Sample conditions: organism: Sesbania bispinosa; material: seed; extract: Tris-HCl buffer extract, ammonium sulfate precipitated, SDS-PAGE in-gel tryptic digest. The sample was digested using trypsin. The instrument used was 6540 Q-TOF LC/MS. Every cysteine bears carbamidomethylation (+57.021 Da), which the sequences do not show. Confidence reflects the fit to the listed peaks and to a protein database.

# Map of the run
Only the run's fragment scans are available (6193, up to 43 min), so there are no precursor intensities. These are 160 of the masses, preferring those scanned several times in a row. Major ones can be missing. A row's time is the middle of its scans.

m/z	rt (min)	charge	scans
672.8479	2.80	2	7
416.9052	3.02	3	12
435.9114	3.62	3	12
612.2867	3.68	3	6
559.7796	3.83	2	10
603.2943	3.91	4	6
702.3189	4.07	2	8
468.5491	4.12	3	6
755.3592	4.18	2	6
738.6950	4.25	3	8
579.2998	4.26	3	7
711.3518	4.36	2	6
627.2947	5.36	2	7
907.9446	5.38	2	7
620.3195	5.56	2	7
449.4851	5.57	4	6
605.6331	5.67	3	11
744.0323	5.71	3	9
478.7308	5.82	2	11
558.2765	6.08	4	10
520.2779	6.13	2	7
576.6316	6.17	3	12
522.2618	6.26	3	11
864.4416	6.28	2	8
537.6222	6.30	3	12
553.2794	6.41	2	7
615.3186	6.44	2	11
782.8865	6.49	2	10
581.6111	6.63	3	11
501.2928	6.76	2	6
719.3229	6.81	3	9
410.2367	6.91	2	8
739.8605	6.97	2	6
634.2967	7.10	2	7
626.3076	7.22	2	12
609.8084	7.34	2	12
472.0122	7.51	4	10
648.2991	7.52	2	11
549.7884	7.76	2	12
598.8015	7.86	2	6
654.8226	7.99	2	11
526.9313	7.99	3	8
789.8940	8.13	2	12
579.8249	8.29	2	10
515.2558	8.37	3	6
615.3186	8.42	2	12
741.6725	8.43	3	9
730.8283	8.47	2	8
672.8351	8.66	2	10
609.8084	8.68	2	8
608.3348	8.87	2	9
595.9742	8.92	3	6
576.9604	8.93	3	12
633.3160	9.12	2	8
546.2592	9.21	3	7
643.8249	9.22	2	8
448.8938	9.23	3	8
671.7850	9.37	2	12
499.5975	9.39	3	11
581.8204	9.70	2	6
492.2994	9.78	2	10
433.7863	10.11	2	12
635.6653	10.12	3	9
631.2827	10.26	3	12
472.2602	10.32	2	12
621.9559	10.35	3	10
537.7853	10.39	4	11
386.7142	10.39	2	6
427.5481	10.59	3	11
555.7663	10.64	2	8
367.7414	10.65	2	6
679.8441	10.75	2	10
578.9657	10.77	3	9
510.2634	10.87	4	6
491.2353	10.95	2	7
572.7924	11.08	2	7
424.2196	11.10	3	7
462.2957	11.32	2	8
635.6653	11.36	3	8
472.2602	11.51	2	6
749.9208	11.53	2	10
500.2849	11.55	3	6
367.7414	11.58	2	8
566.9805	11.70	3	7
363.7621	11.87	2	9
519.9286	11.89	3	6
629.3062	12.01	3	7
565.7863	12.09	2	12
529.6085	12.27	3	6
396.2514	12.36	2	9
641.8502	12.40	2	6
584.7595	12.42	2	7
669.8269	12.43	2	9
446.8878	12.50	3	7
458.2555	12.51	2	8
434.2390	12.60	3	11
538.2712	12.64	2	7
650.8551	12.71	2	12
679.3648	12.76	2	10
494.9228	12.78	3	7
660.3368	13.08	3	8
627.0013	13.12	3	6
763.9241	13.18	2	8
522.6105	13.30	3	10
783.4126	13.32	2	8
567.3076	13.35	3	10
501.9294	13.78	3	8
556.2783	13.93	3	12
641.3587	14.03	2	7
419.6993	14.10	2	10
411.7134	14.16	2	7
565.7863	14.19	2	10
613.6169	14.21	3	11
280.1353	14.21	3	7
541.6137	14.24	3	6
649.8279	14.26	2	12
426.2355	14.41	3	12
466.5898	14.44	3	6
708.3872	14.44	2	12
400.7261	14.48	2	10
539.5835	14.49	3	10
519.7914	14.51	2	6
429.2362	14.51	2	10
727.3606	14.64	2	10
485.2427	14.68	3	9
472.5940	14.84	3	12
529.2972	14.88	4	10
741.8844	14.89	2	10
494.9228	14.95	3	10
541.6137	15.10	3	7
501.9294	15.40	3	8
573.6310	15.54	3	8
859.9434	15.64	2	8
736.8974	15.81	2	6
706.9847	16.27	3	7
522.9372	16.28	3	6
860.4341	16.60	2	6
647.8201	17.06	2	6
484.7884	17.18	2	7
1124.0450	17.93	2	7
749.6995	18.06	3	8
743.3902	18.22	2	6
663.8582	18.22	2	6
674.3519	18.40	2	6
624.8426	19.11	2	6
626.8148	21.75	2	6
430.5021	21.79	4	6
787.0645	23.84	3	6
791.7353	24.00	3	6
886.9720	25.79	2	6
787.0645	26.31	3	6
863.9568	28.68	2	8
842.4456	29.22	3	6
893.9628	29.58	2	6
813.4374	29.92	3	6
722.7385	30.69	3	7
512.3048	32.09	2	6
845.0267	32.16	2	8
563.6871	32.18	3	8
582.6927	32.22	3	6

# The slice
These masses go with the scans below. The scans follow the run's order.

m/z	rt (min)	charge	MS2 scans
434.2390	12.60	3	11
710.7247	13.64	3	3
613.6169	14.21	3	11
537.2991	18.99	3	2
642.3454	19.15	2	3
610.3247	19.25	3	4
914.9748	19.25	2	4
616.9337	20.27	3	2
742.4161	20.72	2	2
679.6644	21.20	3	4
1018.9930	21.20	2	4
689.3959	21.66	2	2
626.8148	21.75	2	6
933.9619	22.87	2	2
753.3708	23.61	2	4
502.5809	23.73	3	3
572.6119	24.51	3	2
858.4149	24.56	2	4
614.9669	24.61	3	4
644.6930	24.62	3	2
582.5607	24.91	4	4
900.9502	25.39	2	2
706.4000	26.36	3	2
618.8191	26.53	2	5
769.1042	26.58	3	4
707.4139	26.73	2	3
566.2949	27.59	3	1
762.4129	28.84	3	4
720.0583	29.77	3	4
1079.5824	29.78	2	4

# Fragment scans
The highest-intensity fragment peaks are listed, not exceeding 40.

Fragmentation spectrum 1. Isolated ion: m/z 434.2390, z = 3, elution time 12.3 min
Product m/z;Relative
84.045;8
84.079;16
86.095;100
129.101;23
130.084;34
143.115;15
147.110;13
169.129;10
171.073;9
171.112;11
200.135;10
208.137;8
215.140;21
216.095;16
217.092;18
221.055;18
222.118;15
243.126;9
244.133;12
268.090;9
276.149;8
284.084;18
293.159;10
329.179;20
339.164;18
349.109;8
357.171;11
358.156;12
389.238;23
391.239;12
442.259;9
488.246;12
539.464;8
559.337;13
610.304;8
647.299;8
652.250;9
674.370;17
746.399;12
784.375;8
Top hit: QSLINADGIIEK, confident
Fragment ions:
86.095 → imm L/I
130.084 → y1-NH3
389.238 → y3
129.101 → y1-H2O
215.140 → IE-CO internal
329.179 → b3
674.370 → y6
216.095 → b2
84.079 → imm K-NH3
143.115 → GI-CO internal
559.337 → y5
147.110 → y1
171.112 → GI internal
357.171 → ADGI internal
442.259 → b4
243.126 → IE internal
610.304 → b6-NH3
84.045 → imm E-H2O
276.149 → y2

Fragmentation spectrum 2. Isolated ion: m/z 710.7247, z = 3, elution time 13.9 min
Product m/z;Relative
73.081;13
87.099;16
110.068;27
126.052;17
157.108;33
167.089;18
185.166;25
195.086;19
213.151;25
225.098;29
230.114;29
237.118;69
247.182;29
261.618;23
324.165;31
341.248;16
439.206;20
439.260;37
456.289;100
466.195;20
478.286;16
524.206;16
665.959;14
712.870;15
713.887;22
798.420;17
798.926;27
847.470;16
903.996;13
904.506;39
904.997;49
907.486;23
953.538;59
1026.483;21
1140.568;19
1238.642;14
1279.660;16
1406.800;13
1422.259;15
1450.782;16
Top hit: SHVIVIGATNRPNSIDPALR, probable
Fragment ions:
456.289 → y4
953.538 → y18^2
439.260 → y4-NH3
157.108 → y1-H2O
324.165 → b3
225.098 → b2
230.114 → GAT internal
110.068 → imm H
847.470 → y16^2
712.870 → y13^2
1406.800 → y13-H2O
903.996 → y17^2

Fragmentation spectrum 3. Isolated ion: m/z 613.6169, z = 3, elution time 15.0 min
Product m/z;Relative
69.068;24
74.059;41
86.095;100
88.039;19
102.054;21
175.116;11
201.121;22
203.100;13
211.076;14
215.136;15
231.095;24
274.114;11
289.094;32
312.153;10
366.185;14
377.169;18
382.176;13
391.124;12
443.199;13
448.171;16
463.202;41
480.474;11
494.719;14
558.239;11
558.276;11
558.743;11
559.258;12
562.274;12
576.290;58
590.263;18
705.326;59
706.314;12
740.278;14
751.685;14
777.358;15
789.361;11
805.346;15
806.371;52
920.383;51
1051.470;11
Top hit: FTHGFSGADITEICQR, confident
Fragment ions:
86.095 → imm L/I
705.326 → y5
576.290 → y4
806.371 → y6
920.383 → b9
74.059 → imm T
463.202 → y3
289.094 → CQ internal
231.095 → TE internal
102.054 → imm E
88.039 → imm D
590.263 → b5
215.136 → IT internal
805.346 → b8
777.358 → a8
203.100 → TE-CO internal
443.199 → b4
559.258 → y4-NH3
562.274 → a5
175.116 → y1
558.743 → b11-H2O^2
274.114 → IC internal
558.276 → y4-H2O

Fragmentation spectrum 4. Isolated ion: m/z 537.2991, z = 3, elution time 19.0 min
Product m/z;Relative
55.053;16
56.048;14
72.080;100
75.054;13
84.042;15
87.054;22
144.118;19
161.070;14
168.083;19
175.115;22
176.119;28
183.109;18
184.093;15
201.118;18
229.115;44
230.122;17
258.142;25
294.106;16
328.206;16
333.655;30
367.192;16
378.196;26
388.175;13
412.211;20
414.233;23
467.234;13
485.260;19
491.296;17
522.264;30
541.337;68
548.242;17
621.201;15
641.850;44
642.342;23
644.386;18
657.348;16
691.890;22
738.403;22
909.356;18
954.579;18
Top hit: DLVEQAGKLDPVIGR, probable
Fragment ions:
72.080 → imm V
541.337 → y5
229.115 → b2
641.850 → y12^2
642.342 → y12^2 iso1
414.233 → GKLD internal
175.115 → y1
412.211 → b8-H2O^2
201.118 → a2
230.122 → b2 iso1
84.042 → imm E-H2O

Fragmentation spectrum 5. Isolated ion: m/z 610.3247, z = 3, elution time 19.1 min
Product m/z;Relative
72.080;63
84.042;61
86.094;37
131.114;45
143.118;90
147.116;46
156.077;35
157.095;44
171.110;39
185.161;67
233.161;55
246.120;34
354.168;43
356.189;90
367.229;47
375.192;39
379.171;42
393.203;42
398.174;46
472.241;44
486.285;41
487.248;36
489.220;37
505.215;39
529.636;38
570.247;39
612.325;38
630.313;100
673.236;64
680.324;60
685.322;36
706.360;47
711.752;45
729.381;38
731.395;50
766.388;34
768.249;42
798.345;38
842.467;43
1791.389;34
Top hit: VANSIIGATCLVASPAER, probable
Fragment ions:
630.313 → y6
143.118 → a2
356.189 → y7-H2O^2
72.080 → imm V
84.042 → imm E-H2O
472.241 → y4
842.467 → y8
354.168 → b4-H2O
375.192 → y3
171.110 → b2
729.381 → y7
86.094 → imm L/I

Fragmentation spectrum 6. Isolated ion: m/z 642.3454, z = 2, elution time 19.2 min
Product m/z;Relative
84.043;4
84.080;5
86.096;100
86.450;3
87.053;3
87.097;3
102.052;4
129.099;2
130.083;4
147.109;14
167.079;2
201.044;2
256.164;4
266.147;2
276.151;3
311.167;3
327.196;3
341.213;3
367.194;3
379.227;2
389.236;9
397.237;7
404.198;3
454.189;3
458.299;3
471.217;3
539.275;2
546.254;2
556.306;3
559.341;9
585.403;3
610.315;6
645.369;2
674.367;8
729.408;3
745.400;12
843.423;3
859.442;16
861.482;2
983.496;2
Compared with scan 1, the neutral mass is about 17.02 Da lighter. Recurring here: scan 1's y1, y2, y3, y5 and y6.
Top hit: [-17.0265]-QSLINADGIIEK, probable
Fragment ions:
86.096 → imm L/I
859.442 → y8
147.109 → y1
745.400 → y7
389.236 → y3
559.341 → y5
674.367 → y6
610.315 → b6
84.080 → imm K-NH3
102.052 → imm E
84.043 → a1
130.083 → y1-NH3
341.213 → LIN internal
276.151 → y2
87.053 → imm N
87.097 → imm L/I iso1
129.099 → y1-H2O
539.275 → b5

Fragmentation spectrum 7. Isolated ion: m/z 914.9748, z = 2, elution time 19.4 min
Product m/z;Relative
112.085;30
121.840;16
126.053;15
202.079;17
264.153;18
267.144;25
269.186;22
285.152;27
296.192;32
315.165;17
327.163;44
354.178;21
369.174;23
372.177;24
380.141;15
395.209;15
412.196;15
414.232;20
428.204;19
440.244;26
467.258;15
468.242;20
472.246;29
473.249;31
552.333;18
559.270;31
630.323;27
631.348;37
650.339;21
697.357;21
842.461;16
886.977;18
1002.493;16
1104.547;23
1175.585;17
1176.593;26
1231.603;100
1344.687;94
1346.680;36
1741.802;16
The same neutral mass as scan 5, at another charge and at about the same time. Shared peaks include that scan's y4, y6 and y8.
Top hit: VANSIIGATCLVASPAER, confident
Fragment ions:
1231.603 → y12
1344.687 → y13
327.163 → ASPA internal
559.270 → y5
112.085 → imm R-NH3
472.246 → y4
285.152 → b3
630.323 → y6
267.144 → b3-H2O
372.177 → b4
354.178 → b4-H2O
468.242 → b5-NH3
202.079 → NS internal
315.165 → NSI internal
1002.493 → y9
842.461 → y8
467.258 → b5-H2O

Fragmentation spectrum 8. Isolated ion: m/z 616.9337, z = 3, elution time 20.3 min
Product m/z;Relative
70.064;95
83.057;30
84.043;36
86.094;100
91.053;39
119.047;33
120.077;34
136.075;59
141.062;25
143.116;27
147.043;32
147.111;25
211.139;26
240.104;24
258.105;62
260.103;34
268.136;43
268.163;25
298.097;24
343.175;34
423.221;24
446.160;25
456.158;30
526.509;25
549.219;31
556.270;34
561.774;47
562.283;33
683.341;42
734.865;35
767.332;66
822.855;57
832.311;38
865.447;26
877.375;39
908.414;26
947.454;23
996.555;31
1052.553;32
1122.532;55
Top hit: GMQEFDQAMQHLEER, possible
Fragment ions:
86.094 → imm L/I
683.341 → y5
84.043 → imm E-H2O
562.283 → y9-H2O^2
446.160 → b4

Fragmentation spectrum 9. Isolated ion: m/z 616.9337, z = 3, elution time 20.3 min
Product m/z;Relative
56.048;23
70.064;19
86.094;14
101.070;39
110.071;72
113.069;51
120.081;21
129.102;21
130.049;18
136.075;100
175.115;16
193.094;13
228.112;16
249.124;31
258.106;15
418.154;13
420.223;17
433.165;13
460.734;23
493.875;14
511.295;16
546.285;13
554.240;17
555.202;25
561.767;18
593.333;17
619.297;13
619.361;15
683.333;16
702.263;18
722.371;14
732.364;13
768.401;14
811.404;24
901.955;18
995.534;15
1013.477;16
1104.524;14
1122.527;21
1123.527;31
Top hit: GMQEFDQAMQHLEER, probable
Fragment ions:
110.071 → imm H
101.070 → imm Q
1123.527 → y9-H2O
811.404 → y6
120.081 → imm F
554.240 → y13^3
683.333 → y5
175.115 → y1
1013.477 → y8
86.094 → imm L/I
546.285 → y4

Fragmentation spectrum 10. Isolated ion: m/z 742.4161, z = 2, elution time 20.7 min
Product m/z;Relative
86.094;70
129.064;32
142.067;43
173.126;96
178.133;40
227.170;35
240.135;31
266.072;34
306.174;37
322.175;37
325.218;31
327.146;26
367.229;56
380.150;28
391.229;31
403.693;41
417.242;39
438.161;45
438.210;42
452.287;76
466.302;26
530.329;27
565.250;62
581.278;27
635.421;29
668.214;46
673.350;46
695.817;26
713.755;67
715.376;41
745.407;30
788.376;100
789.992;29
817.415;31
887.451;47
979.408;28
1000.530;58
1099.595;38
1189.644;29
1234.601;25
Top hit: LLGTVLVDQDAALR, probable
Fragment ions:
788.376 → y7
86.094 → imm L/I
1000.530 → y9
367.229 → b4-H2O
887.451 → y8
673.350 → y6
1099.595 → y10
227.170 → b2
466.302 → b5-H2O

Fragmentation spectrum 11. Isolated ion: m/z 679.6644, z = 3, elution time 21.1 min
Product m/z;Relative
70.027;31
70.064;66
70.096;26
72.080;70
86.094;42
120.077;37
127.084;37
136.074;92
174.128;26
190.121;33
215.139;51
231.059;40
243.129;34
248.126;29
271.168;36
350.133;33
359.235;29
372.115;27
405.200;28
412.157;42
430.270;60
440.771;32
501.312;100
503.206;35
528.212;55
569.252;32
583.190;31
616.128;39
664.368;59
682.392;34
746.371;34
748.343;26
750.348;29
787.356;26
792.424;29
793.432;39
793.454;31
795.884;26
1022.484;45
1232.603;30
Top hit: VENLYEGPLDDQYAAAIR, probable
Fragment ions:
501.312 → y5
136.074 → imm Y
72.080 → imm V
70.064 → imm P
430.270 → y4
664.368 → y6
1022.484 → y9
86.094 → imm L/I
231.059 → DD internal
271.168 → y2-NH3
350.133 → YEG internal
569.252 → PLDDQ internal
1232.603 → y11
792.424 → y7
359.235 → y3
748.343 → b6
787.356 → b7-H2O

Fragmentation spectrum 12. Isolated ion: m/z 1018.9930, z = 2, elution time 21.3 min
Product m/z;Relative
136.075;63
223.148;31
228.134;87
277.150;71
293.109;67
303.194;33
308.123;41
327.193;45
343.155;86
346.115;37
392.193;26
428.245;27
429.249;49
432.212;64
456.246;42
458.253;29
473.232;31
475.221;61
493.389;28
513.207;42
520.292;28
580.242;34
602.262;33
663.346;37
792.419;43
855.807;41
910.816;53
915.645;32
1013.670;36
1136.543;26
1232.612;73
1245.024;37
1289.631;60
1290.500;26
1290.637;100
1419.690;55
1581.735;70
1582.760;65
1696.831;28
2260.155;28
Top hit: VENLYEGPLDDQYAAAIR, probable
Fragment ions:
343.155 → b3
1232.612 → y11
1581.735 → y14
1582.760 → y14 iso1
136.075 → imm Y
1289.631 → y12
327.193 → AAAI internal
792.419 → y7
456.246 → b4
602.262 → b5-NH3
428.245 → a4

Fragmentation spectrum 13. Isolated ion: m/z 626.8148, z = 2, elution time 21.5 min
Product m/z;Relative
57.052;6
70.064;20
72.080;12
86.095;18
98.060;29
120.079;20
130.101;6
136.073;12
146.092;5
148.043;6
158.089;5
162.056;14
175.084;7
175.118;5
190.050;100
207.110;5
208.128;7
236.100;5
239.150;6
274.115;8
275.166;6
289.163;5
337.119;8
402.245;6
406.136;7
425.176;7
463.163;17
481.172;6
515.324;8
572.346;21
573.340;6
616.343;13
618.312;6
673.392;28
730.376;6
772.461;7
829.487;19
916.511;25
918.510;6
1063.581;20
Top hit: [+42.0106]-M[+15.9949]FSGVTGLINR, confident
Fragment ions:
190.050 → b1
673.392 → y6
916.511 → y9
572.346 → y5
120.079 → imm F
1063.581 → y10
829.487 → y8
86.095 → imm L/I
463.163 → b4-H2O
162.056 → a1
72.080 → imm V
337.119 → b2
515.324 → y4
772.461 → y7
406.136 → b3-H2O
402.245 → y3
618.312 → precursor-NH3^2
481.172 → b4
573.340 → y5 iso1
289.163 → y2
175.118 → y1
158.089 → y1-NH3

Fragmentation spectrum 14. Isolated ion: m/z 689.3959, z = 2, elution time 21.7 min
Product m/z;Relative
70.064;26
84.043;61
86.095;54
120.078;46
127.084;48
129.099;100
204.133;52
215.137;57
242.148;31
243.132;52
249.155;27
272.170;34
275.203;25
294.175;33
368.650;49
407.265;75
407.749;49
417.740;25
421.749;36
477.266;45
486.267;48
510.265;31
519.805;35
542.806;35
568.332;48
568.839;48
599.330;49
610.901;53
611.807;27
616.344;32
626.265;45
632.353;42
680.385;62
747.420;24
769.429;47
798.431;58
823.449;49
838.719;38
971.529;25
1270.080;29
Top hit: ELPLRHPQLFK, confident
Fragment ions:
129.099 → y1-H2O
407.265 → y3
680.385 → precursor-H2O^2
84.043 → imm E-H2O
215.137 → a2
86.095 → imm L/I
243.132 → b2
486.267 → b8^2
568.839 → y9^2 iso1
568.332 → y9^2
769.429 → y6
120.078 → imm F
477.266 → b8-H2O^2
632.353 → y5
519.805 → y8^2
542.806 → b9^2
294.175 → y2
616.344 → b10^2
242.148 → QL internal
70.064 → imm P
971.529 → b8

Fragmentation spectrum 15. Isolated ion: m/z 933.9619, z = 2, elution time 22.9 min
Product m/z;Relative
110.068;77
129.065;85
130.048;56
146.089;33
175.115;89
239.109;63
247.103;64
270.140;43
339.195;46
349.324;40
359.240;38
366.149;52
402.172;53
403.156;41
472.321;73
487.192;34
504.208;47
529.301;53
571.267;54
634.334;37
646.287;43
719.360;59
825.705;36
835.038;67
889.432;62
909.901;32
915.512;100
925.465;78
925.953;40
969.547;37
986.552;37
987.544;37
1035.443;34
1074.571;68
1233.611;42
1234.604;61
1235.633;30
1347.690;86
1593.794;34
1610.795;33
Top hit: QQYTLCSASLQDIIAR, probable
Fragment ions:
915.512 → y8
175.115 → y1
925.465 → precursor-NH3^2
472.321 → y4
239.109 → b2-H2O
1234.604 → y11 iso1
402.172 → b3-H2O
504.208 → b4-NH3
1233.611 → y11
403.156 → b3-NH3
925.953 → precursor-NH3^2 iso1
359.240 → y3
969.547 → y9-NH3
986.552 → y9
987.544 → y9 iso1
1593.794 → y14-NH3
1610.795 → y14

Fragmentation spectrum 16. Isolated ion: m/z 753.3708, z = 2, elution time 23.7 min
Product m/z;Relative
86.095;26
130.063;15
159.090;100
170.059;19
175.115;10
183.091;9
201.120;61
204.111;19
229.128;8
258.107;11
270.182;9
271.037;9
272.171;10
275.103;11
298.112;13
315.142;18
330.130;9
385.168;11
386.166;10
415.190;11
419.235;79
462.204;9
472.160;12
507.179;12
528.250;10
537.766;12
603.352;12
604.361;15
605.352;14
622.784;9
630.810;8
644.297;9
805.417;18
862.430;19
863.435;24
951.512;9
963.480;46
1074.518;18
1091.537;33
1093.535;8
Top hit: DLWQTGSDALPFR, confident
Fragment ions:
159.090 → imm W
419.235 → y3
201.120 → a2
963.480 → y9
1091.537 → y10
86.095 → imm L/I
862.430 → y8
805.417 → y7
315.142 → WQ internal
1074.518 → y10-NH3
603.352 → y5
537.766 → y10-NH3^2
415.190 → b3
175.115 → y1
644.297 → b5

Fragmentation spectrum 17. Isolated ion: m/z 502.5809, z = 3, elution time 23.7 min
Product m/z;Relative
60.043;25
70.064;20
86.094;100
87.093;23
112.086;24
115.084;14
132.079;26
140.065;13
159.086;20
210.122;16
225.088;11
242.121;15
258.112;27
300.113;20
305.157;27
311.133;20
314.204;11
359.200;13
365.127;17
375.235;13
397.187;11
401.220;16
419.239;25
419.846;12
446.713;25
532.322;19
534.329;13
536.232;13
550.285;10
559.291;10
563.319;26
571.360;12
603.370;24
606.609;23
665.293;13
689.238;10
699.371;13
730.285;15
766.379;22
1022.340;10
Top hit: DLWQTGSDALPFR, probable
Fragment ions:
86.094 → imm L/I
305.157 → y2-NH3
60.043 → imm S
419.239 → y3
603.370 → y5
112.086 → imm R-NH3
70.064 → imm P
532.322 → y4
210.122 → y3^2
397.187 → b3-H2O

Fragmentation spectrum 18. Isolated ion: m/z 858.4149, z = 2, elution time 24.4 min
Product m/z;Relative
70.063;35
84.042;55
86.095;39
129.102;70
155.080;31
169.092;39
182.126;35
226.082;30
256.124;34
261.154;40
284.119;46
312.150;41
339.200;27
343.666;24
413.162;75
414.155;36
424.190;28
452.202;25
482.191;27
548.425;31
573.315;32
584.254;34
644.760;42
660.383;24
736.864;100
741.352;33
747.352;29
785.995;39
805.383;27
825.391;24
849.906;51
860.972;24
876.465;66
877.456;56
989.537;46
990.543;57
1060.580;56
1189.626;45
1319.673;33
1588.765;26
Top hit: QDPGEEAIESLSAELK, probable
Fragment ions:
736.864 → y14^2
413.162 → PGEE internal
129.102 → y1-H2O
876.465 → y8
990.543 → y9 iso1
1060.580 → y10
877.456 → y8 iso1
84.042 → imm E-H2O
849.906 → precursor-NH3^2
989.537 → y9
284.119 → PGE internal
1189.626 → y11
86.095 → imm L/I
70.063 → imm P
226.082 → b2-H2O
660.383 → y6

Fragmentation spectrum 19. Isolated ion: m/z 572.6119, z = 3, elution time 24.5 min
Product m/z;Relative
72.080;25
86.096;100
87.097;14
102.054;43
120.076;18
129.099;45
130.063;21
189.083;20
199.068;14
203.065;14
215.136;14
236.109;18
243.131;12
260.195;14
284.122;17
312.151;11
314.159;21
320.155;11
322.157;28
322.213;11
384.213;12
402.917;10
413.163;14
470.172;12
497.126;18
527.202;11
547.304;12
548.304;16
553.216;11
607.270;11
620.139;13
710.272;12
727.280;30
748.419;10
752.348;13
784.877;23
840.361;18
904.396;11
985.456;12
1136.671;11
Top hit: QDPGEEAIESLSAELK, probable
Fragment ions:
86.096 → imm L/I
129.099 → y1-H2O
102.054 → imm E
727.280 → b7
840.361 → b8
284.122 → PGE internal
413.163 → PGEE internal
260.195 → y2
547.304 → y5
527.202 → b5

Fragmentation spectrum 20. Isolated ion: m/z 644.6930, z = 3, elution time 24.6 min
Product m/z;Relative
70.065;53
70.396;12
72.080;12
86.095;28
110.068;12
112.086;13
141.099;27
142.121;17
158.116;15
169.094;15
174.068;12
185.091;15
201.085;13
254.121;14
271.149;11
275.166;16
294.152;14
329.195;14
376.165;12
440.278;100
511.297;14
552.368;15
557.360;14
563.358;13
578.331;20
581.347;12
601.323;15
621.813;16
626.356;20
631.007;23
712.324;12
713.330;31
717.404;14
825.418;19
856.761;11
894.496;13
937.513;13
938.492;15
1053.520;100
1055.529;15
Top hit: GATNRPDIIDPALLRPGR, probable
Fragment ions:
1053.520 → b10
440.278 → y8^2
70.065 → imm P
86.095 → imm L/I
141.099 → PA-CO internal
825.418 → b8
169.094 → PA internal
938.492 → b9
329.195 → y3
112.086 → imm R-NH3
581.347 → y5-NH3
712.324 → b7
271.149 → NR internal

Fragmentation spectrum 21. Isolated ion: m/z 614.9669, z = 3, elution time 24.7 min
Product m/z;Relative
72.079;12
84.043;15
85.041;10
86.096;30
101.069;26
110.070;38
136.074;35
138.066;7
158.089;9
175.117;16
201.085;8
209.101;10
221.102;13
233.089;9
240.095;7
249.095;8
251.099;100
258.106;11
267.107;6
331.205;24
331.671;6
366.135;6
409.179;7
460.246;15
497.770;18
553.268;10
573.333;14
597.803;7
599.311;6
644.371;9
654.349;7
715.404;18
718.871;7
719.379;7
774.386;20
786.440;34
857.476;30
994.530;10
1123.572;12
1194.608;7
Top hit: DYQEIAEHAAAALEGVR, confident
Fragment ions:
251.099 → a2
110.070 → imm H
136.074 → imm Y
786.440 → y8
857.476 → y9
86.096 → imm L/I
101.069 → imm Q
331.205 → y3
774.386 → y15-NH3^2
715.404 → y7
497.770 → y10^2
175.117 → y1
460.246 → y4
84.043 → imm E-H2O
573.333 → y5
1123.572 → y11
72.079 → imm V
258.106 → QE internal
994.530 → y10
209.101 → HA internal
644.371 → y6
158.089 → y1-NH3
249.095 → EH-H2O internal
201.085 → AE internal
719.379 → y14^2 iso1
597.803 → y12^2
409.179 → AEHA internal
718.871 → y14^2
1194.608 → y12
654.349 → y13^2
240.095 → QE-H2O internal
267.107 → EH internal

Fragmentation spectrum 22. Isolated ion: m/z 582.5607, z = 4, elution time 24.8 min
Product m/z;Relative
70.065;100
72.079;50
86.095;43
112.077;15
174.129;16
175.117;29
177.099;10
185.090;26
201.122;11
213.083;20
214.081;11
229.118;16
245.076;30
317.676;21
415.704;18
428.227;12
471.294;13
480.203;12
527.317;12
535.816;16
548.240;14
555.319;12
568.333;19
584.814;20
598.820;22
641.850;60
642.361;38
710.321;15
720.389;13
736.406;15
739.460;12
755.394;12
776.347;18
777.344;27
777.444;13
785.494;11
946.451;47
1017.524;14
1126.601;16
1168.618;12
Top hit: FDREIDIGVPDEVGRLEVLR, probable
Fragment ions:
70.065 → imm P
641.850 → y11^2
72.079 → imm V
946.451 → b8
86.095 → imm L/I
642.361 → y11^2 iso1
245.076 → DE internal
175.117 → y1
185.090 → PD-CO internal
584.814 → y10-NH3^2
213.083 → PD internal
776.347 → b6
229.118 → ID internal
535.816 → y9^2
548.240 → b4
471.294 → y8^2
1168.618 → y10-NH3
201.122 → ID-CO internal
785.494 → y6

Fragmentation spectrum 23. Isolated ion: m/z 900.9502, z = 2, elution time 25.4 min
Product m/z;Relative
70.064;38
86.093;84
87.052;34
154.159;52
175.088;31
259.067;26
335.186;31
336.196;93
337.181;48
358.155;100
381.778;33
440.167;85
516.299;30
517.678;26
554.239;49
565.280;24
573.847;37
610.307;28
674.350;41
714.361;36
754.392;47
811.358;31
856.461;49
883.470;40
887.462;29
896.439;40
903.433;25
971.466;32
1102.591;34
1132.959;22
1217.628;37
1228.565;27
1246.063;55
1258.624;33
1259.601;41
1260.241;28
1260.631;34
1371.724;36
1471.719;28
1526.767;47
Top hit: AMNLLDDKFSFLASTK, possible
Fragment ions:
856.461 → y15-H2O^2
883.470 → y8-NH3
1371.724 → y12
87.052 → imm N
1258.624 → y11
335.186 → y3
175.088 → a2

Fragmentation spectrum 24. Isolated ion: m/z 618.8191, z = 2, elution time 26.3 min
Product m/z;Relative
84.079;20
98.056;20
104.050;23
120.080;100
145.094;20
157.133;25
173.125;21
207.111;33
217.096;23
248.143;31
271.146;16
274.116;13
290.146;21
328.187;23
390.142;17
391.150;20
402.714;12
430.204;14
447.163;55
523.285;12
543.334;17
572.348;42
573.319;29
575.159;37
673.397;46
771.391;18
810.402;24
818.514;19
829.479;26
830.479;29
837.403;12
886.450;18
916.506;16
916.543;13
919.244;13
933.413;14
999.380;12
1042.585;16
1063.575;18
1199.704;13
Relative to scan 13, the neutral mass is about 15.99 Da lighter. Shared peaks include that scan's y5, y6, y8, y9 and y10.
Top hit: [+42.0106]-MFSGVTGLINR, confident
Fragment ions:
120.080 → imm F
447.163 → b4-H2O
673.397 → y6
572.348 → y5
829.479 → y8
328.187 → y6-H2O^2
104.050 → imm M
1063.575 → y10
390.142 → b3-H2O
916.506 → y9
271.146 → y2-H2O
523.285 → y10-H2O^2

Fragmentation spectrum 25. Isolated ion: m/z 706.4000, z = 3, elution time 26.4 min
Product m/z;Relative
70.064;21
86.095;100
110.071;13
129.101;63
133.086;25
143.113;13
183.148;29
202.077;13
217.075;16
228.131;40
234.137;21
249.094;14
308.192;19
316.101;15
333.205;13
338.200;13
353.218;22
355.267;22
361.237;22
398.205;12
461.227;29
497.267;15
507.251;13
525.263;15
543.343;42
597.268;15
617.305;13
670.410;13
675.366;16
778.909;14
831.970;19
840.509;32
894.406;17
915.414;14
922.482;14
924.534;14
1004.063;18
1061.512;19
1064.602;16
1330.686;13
Top hit: LGGLNSLLGVEHSPSIPIVSK, probable
Fragment ions:
86.095 → imm L/I
129.101 → y1-H2O
543.343 → y5
228.131 → b3
840.509 → y8
234.137 → y2
70.064 → imm P
831.970 → y16^2
1064.602 → y10
675.366 → y13^2
525.263 → b6-NH3
924.534 → b10
778.909 → b16-H2O^2
110.071 → imm H
202.077 → NS internal
143.113 → a2
333.205 → y3

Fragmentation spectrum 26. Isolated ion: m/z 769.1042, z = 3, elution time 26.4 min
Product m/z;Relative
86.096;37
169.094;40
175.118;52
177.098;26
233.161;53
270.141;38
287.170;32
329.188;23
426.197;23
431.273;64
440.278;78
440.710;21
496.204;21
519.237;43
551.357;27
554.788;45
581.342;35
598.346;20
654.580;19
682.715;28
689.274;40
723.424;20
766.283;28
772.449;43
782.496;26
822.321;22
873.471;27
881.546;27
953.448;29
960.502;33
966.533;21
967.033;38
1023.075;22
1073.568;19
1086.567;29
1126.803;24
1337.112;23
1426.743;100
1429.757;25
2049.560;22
Compared with scan 20, this peptide measures about 373.23 Da heavier. The peaks in common include scan 20's y3 and y8^2. Moved by the same mass: scan 20's b10 to 1426.743 (b13 here).
Top hit: FIIGATNRPDIIDPALLRPGR, probable
Fragment ions:
1426.743 → b13
440.278 → y8^2
431.273 → b4
233.161 → a2
175.118 → y1
169.094 → PA internal
967.033 → y18^2 iso1
86.096 → imm L/I
581.342 → y5-NH3
551.357 → PALLR internal
873.471 → b8
782.496 → y7
329.188 → y3
1023.075 → y19^2
966.533 → y18^2

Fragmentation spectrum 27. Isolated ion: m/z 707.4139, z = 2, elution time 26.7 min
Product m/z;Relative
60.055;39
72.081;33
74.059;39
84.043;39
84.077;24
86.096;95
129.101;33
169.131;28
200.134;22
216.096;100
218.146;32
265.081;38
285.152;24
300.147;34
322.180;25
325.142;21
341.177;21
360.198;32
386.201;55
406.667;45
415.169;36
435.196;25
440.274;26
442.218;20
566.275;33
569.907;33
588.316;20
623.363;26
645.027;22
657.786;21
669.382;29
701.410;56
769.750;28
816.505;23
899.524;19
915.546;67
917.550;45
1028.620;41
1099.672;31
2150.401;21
Top hit: TNVAITLLEAGLAK, possible; else TNVALTLLEAGLAK, possible
These differ only by I and L, which have the same mass.
Fragment ions for the first candidate:
216.096 → b2
86.096 → imm L/I
915.546 → y9
701.410 → y7
386.201 → b4
1028.620 → y10
74.059 → a1
84.043 → imm E-H2O
129.101 → y1-H2O
72.081 → imm V
218.146 → y2
1099.672 → y11
84.077 → imm K-NH3
285.152 → NVA internal
200.134 → y2-H2O
588.316 → y6

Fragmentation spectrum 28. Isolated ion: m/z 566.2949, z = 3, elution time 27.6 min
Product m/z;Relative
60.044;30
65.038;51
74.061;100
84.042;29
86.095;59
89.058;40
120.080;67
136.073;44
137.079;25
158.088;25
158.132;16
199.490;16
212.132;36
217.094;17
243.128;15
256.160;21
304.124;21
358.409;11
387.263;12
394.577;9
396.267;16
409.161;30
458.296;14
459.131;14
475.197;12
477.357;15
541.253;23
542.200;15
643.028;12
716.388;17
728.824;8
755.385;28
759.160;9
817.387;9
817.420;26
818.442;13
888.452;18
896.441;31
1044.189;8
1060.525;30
Top hit: ALASYLFNTEEALVR, probable
Fragment ions:
74.061 → imm T
120.080 → imm F
86.095 → imm L/I
136.073 → imm Y
1060.525 → y9-H2O
60.044 → imm S
84.042 → imm E-H2O
817.420 → y7
158.088 → y1-NH3
256.160 → b3
716.388 → y6
458.296 → y4
387.263 → y3

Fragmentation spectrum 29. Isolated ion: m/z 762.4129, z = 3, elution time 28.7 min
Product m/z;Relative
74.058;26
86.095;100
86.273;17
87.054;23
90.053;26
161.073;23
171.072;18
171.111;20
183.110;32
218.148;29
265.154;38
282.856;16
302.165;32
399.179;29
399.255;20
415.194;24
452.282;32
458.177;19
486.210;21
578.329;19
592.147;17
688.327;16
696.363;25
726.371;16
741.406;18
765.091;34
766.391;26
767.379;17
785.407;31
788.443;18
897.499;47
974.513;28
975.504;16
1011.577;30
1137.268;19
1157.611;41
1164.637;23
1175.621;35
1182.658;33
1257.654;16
Top hit: KLEELGNLITSLDAGDSIVVAK, possible
Fragment ions:
86.095 → imm L/I
897.499 → b8
1157.611 → y12-NH3
302.165 → ITS internal
218.148 → y2
974.513 → y10
766.391 → b7-H2O
74.058 → y1^2
87.054 → imm N
399.255 → y4-NH3
788.443 → y8
767.379 → b7-NH3
975.504 → y10 iso1
1257.654 → y13-H2O

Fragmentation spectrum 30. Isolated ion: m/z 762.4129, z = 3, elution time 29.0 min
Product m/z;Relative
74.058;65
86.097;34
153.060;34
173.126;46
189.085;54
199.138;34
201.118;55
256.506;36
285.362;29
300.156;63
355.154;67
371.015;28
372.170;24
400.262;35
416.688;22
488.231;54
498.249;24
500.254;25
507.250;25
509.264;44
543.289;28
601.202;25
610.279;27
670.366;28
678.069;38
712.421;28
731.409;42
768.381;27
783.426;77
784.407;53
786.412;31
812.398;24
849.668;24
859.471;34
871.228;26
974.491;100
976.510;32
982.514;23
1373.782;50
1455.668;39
Top hit: KLEELGNLITSLDAGDSIVVAK, probable
Fragment ions:
974.491 → y10
74.058 → y1^2
201.118 → y2-NH3
784.407 → b7
731.409 → y7
859.471 → y9
86.097 → imm L/I
976.510 → b19-NH3^2
670.366 → b6
500.254 → b4
372.170 → LEE internal

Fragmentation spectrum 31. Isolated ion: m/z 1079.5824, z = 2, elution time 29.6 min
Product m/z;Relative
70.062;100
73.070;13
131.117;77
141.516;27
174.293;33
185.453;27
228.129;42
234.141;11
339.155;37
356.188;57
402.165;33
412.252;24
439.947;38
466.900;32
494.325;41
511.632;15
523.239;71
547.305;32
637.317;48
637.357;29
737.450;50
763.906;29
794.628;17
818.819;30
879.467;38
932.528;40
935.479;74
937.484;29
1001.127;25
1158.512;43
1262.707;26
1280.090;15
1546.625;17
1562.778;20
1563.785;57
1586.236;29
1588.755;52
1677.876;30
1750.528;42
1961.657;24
Top hit: ALLNAIGNLELTGPYAEALSK, probable
Fragment ions:
935.479 → y9
547.305 → y5
1262.707 → b13-H2O
412.252 → b4
1562.778 → y15
234.141 → y2

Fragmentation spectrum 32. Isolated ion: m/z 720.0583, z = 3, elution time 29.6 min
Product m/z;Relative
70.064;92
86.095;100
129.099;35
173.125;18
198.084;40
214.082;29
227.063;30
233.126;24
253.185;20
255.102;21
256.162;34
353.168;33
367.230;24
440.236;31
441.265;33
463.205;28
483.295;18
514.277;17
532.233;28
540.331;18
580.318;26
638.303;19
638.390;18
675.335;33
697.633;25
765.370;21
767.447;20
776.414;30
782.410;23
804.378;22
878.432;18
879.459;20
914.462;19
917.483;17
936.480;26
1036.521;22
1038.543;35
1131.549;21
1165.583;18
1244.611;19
Top hit: ALLNAIGNLELTGPYAEALSK, possible
Fragment ions:
86.095 → imm L/I
70.064 → imm P
129.099 → y1-H2O
532.233 → PYAEA internal
1036.521 → y10
767.447 → b8
483.295 → b5
878.432 → y8
917.483 → y9-H2O

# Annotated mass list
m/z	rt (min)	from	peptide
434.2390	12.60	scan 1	QSLINADGIIEK
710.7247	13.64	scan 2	SHVIVIGATNRPNSIDPALR
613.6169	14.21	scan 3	FTHGFSGADITEICQR
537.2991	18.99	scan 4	DLVEQAGKLDPVIGR
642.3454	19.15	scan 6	[-17.0265]-QSLINADGIIEK
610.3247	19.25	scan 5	VANSIIGATCLVASPAER
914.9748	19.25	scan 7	VANSIIGATCLVASPAER
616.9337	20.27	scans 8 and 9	GMQEFDQAMQHLEER
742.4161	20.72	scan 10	LLGTVLVDQDAALR
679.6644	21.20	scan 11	VENLYEGPLDDQYAAAIR
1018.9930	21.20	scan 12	VENLYEGPLDDQYAAAIR
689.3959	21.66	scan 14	ELPLRHPQLFK
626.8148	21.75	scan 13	[+42.0106]-M[+15.9949]FSGVTGLINR
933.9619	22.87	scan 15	QQYTLCSASLQDIIAR
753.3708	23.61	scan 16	DLWQTGSDALPFR
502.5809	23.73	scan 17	DLWQTGSDALPFR
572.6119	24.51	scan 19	QDPGEEAIESLSAELK
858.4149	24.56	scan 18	QDPGEEAIESLSAELK
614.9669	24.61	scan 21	DYQEIAEHAAAALEGVR
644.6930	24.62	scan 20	GATNRPDIIDPALLRPGR
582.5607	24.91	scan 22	FDREIDIGVPDEVGRLEVLR
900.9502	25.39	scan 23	AMNLLDDKFSFLASTK (uncertain)
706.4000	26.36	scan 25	LGGLNSLLGVEHSPSIPIVSK
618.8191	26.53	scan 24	[+42.0106]-MFSGVTGLINR
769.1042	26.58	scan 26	FIIGATNRPDIIDPALLRPGR
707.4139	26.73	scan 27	TNVAITLLEAGLAK (I or L uncertain)
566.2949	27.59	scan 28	ALASYLFNTEEALVR
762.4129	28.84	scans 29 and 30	KLEELGNLITSLDAGDSIVVAK
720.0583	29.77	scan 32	ALLNAIGNLELTGPYAEALSK (uncertain)
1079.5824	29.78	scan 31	ALLNAIGNLELTGPYAEALSK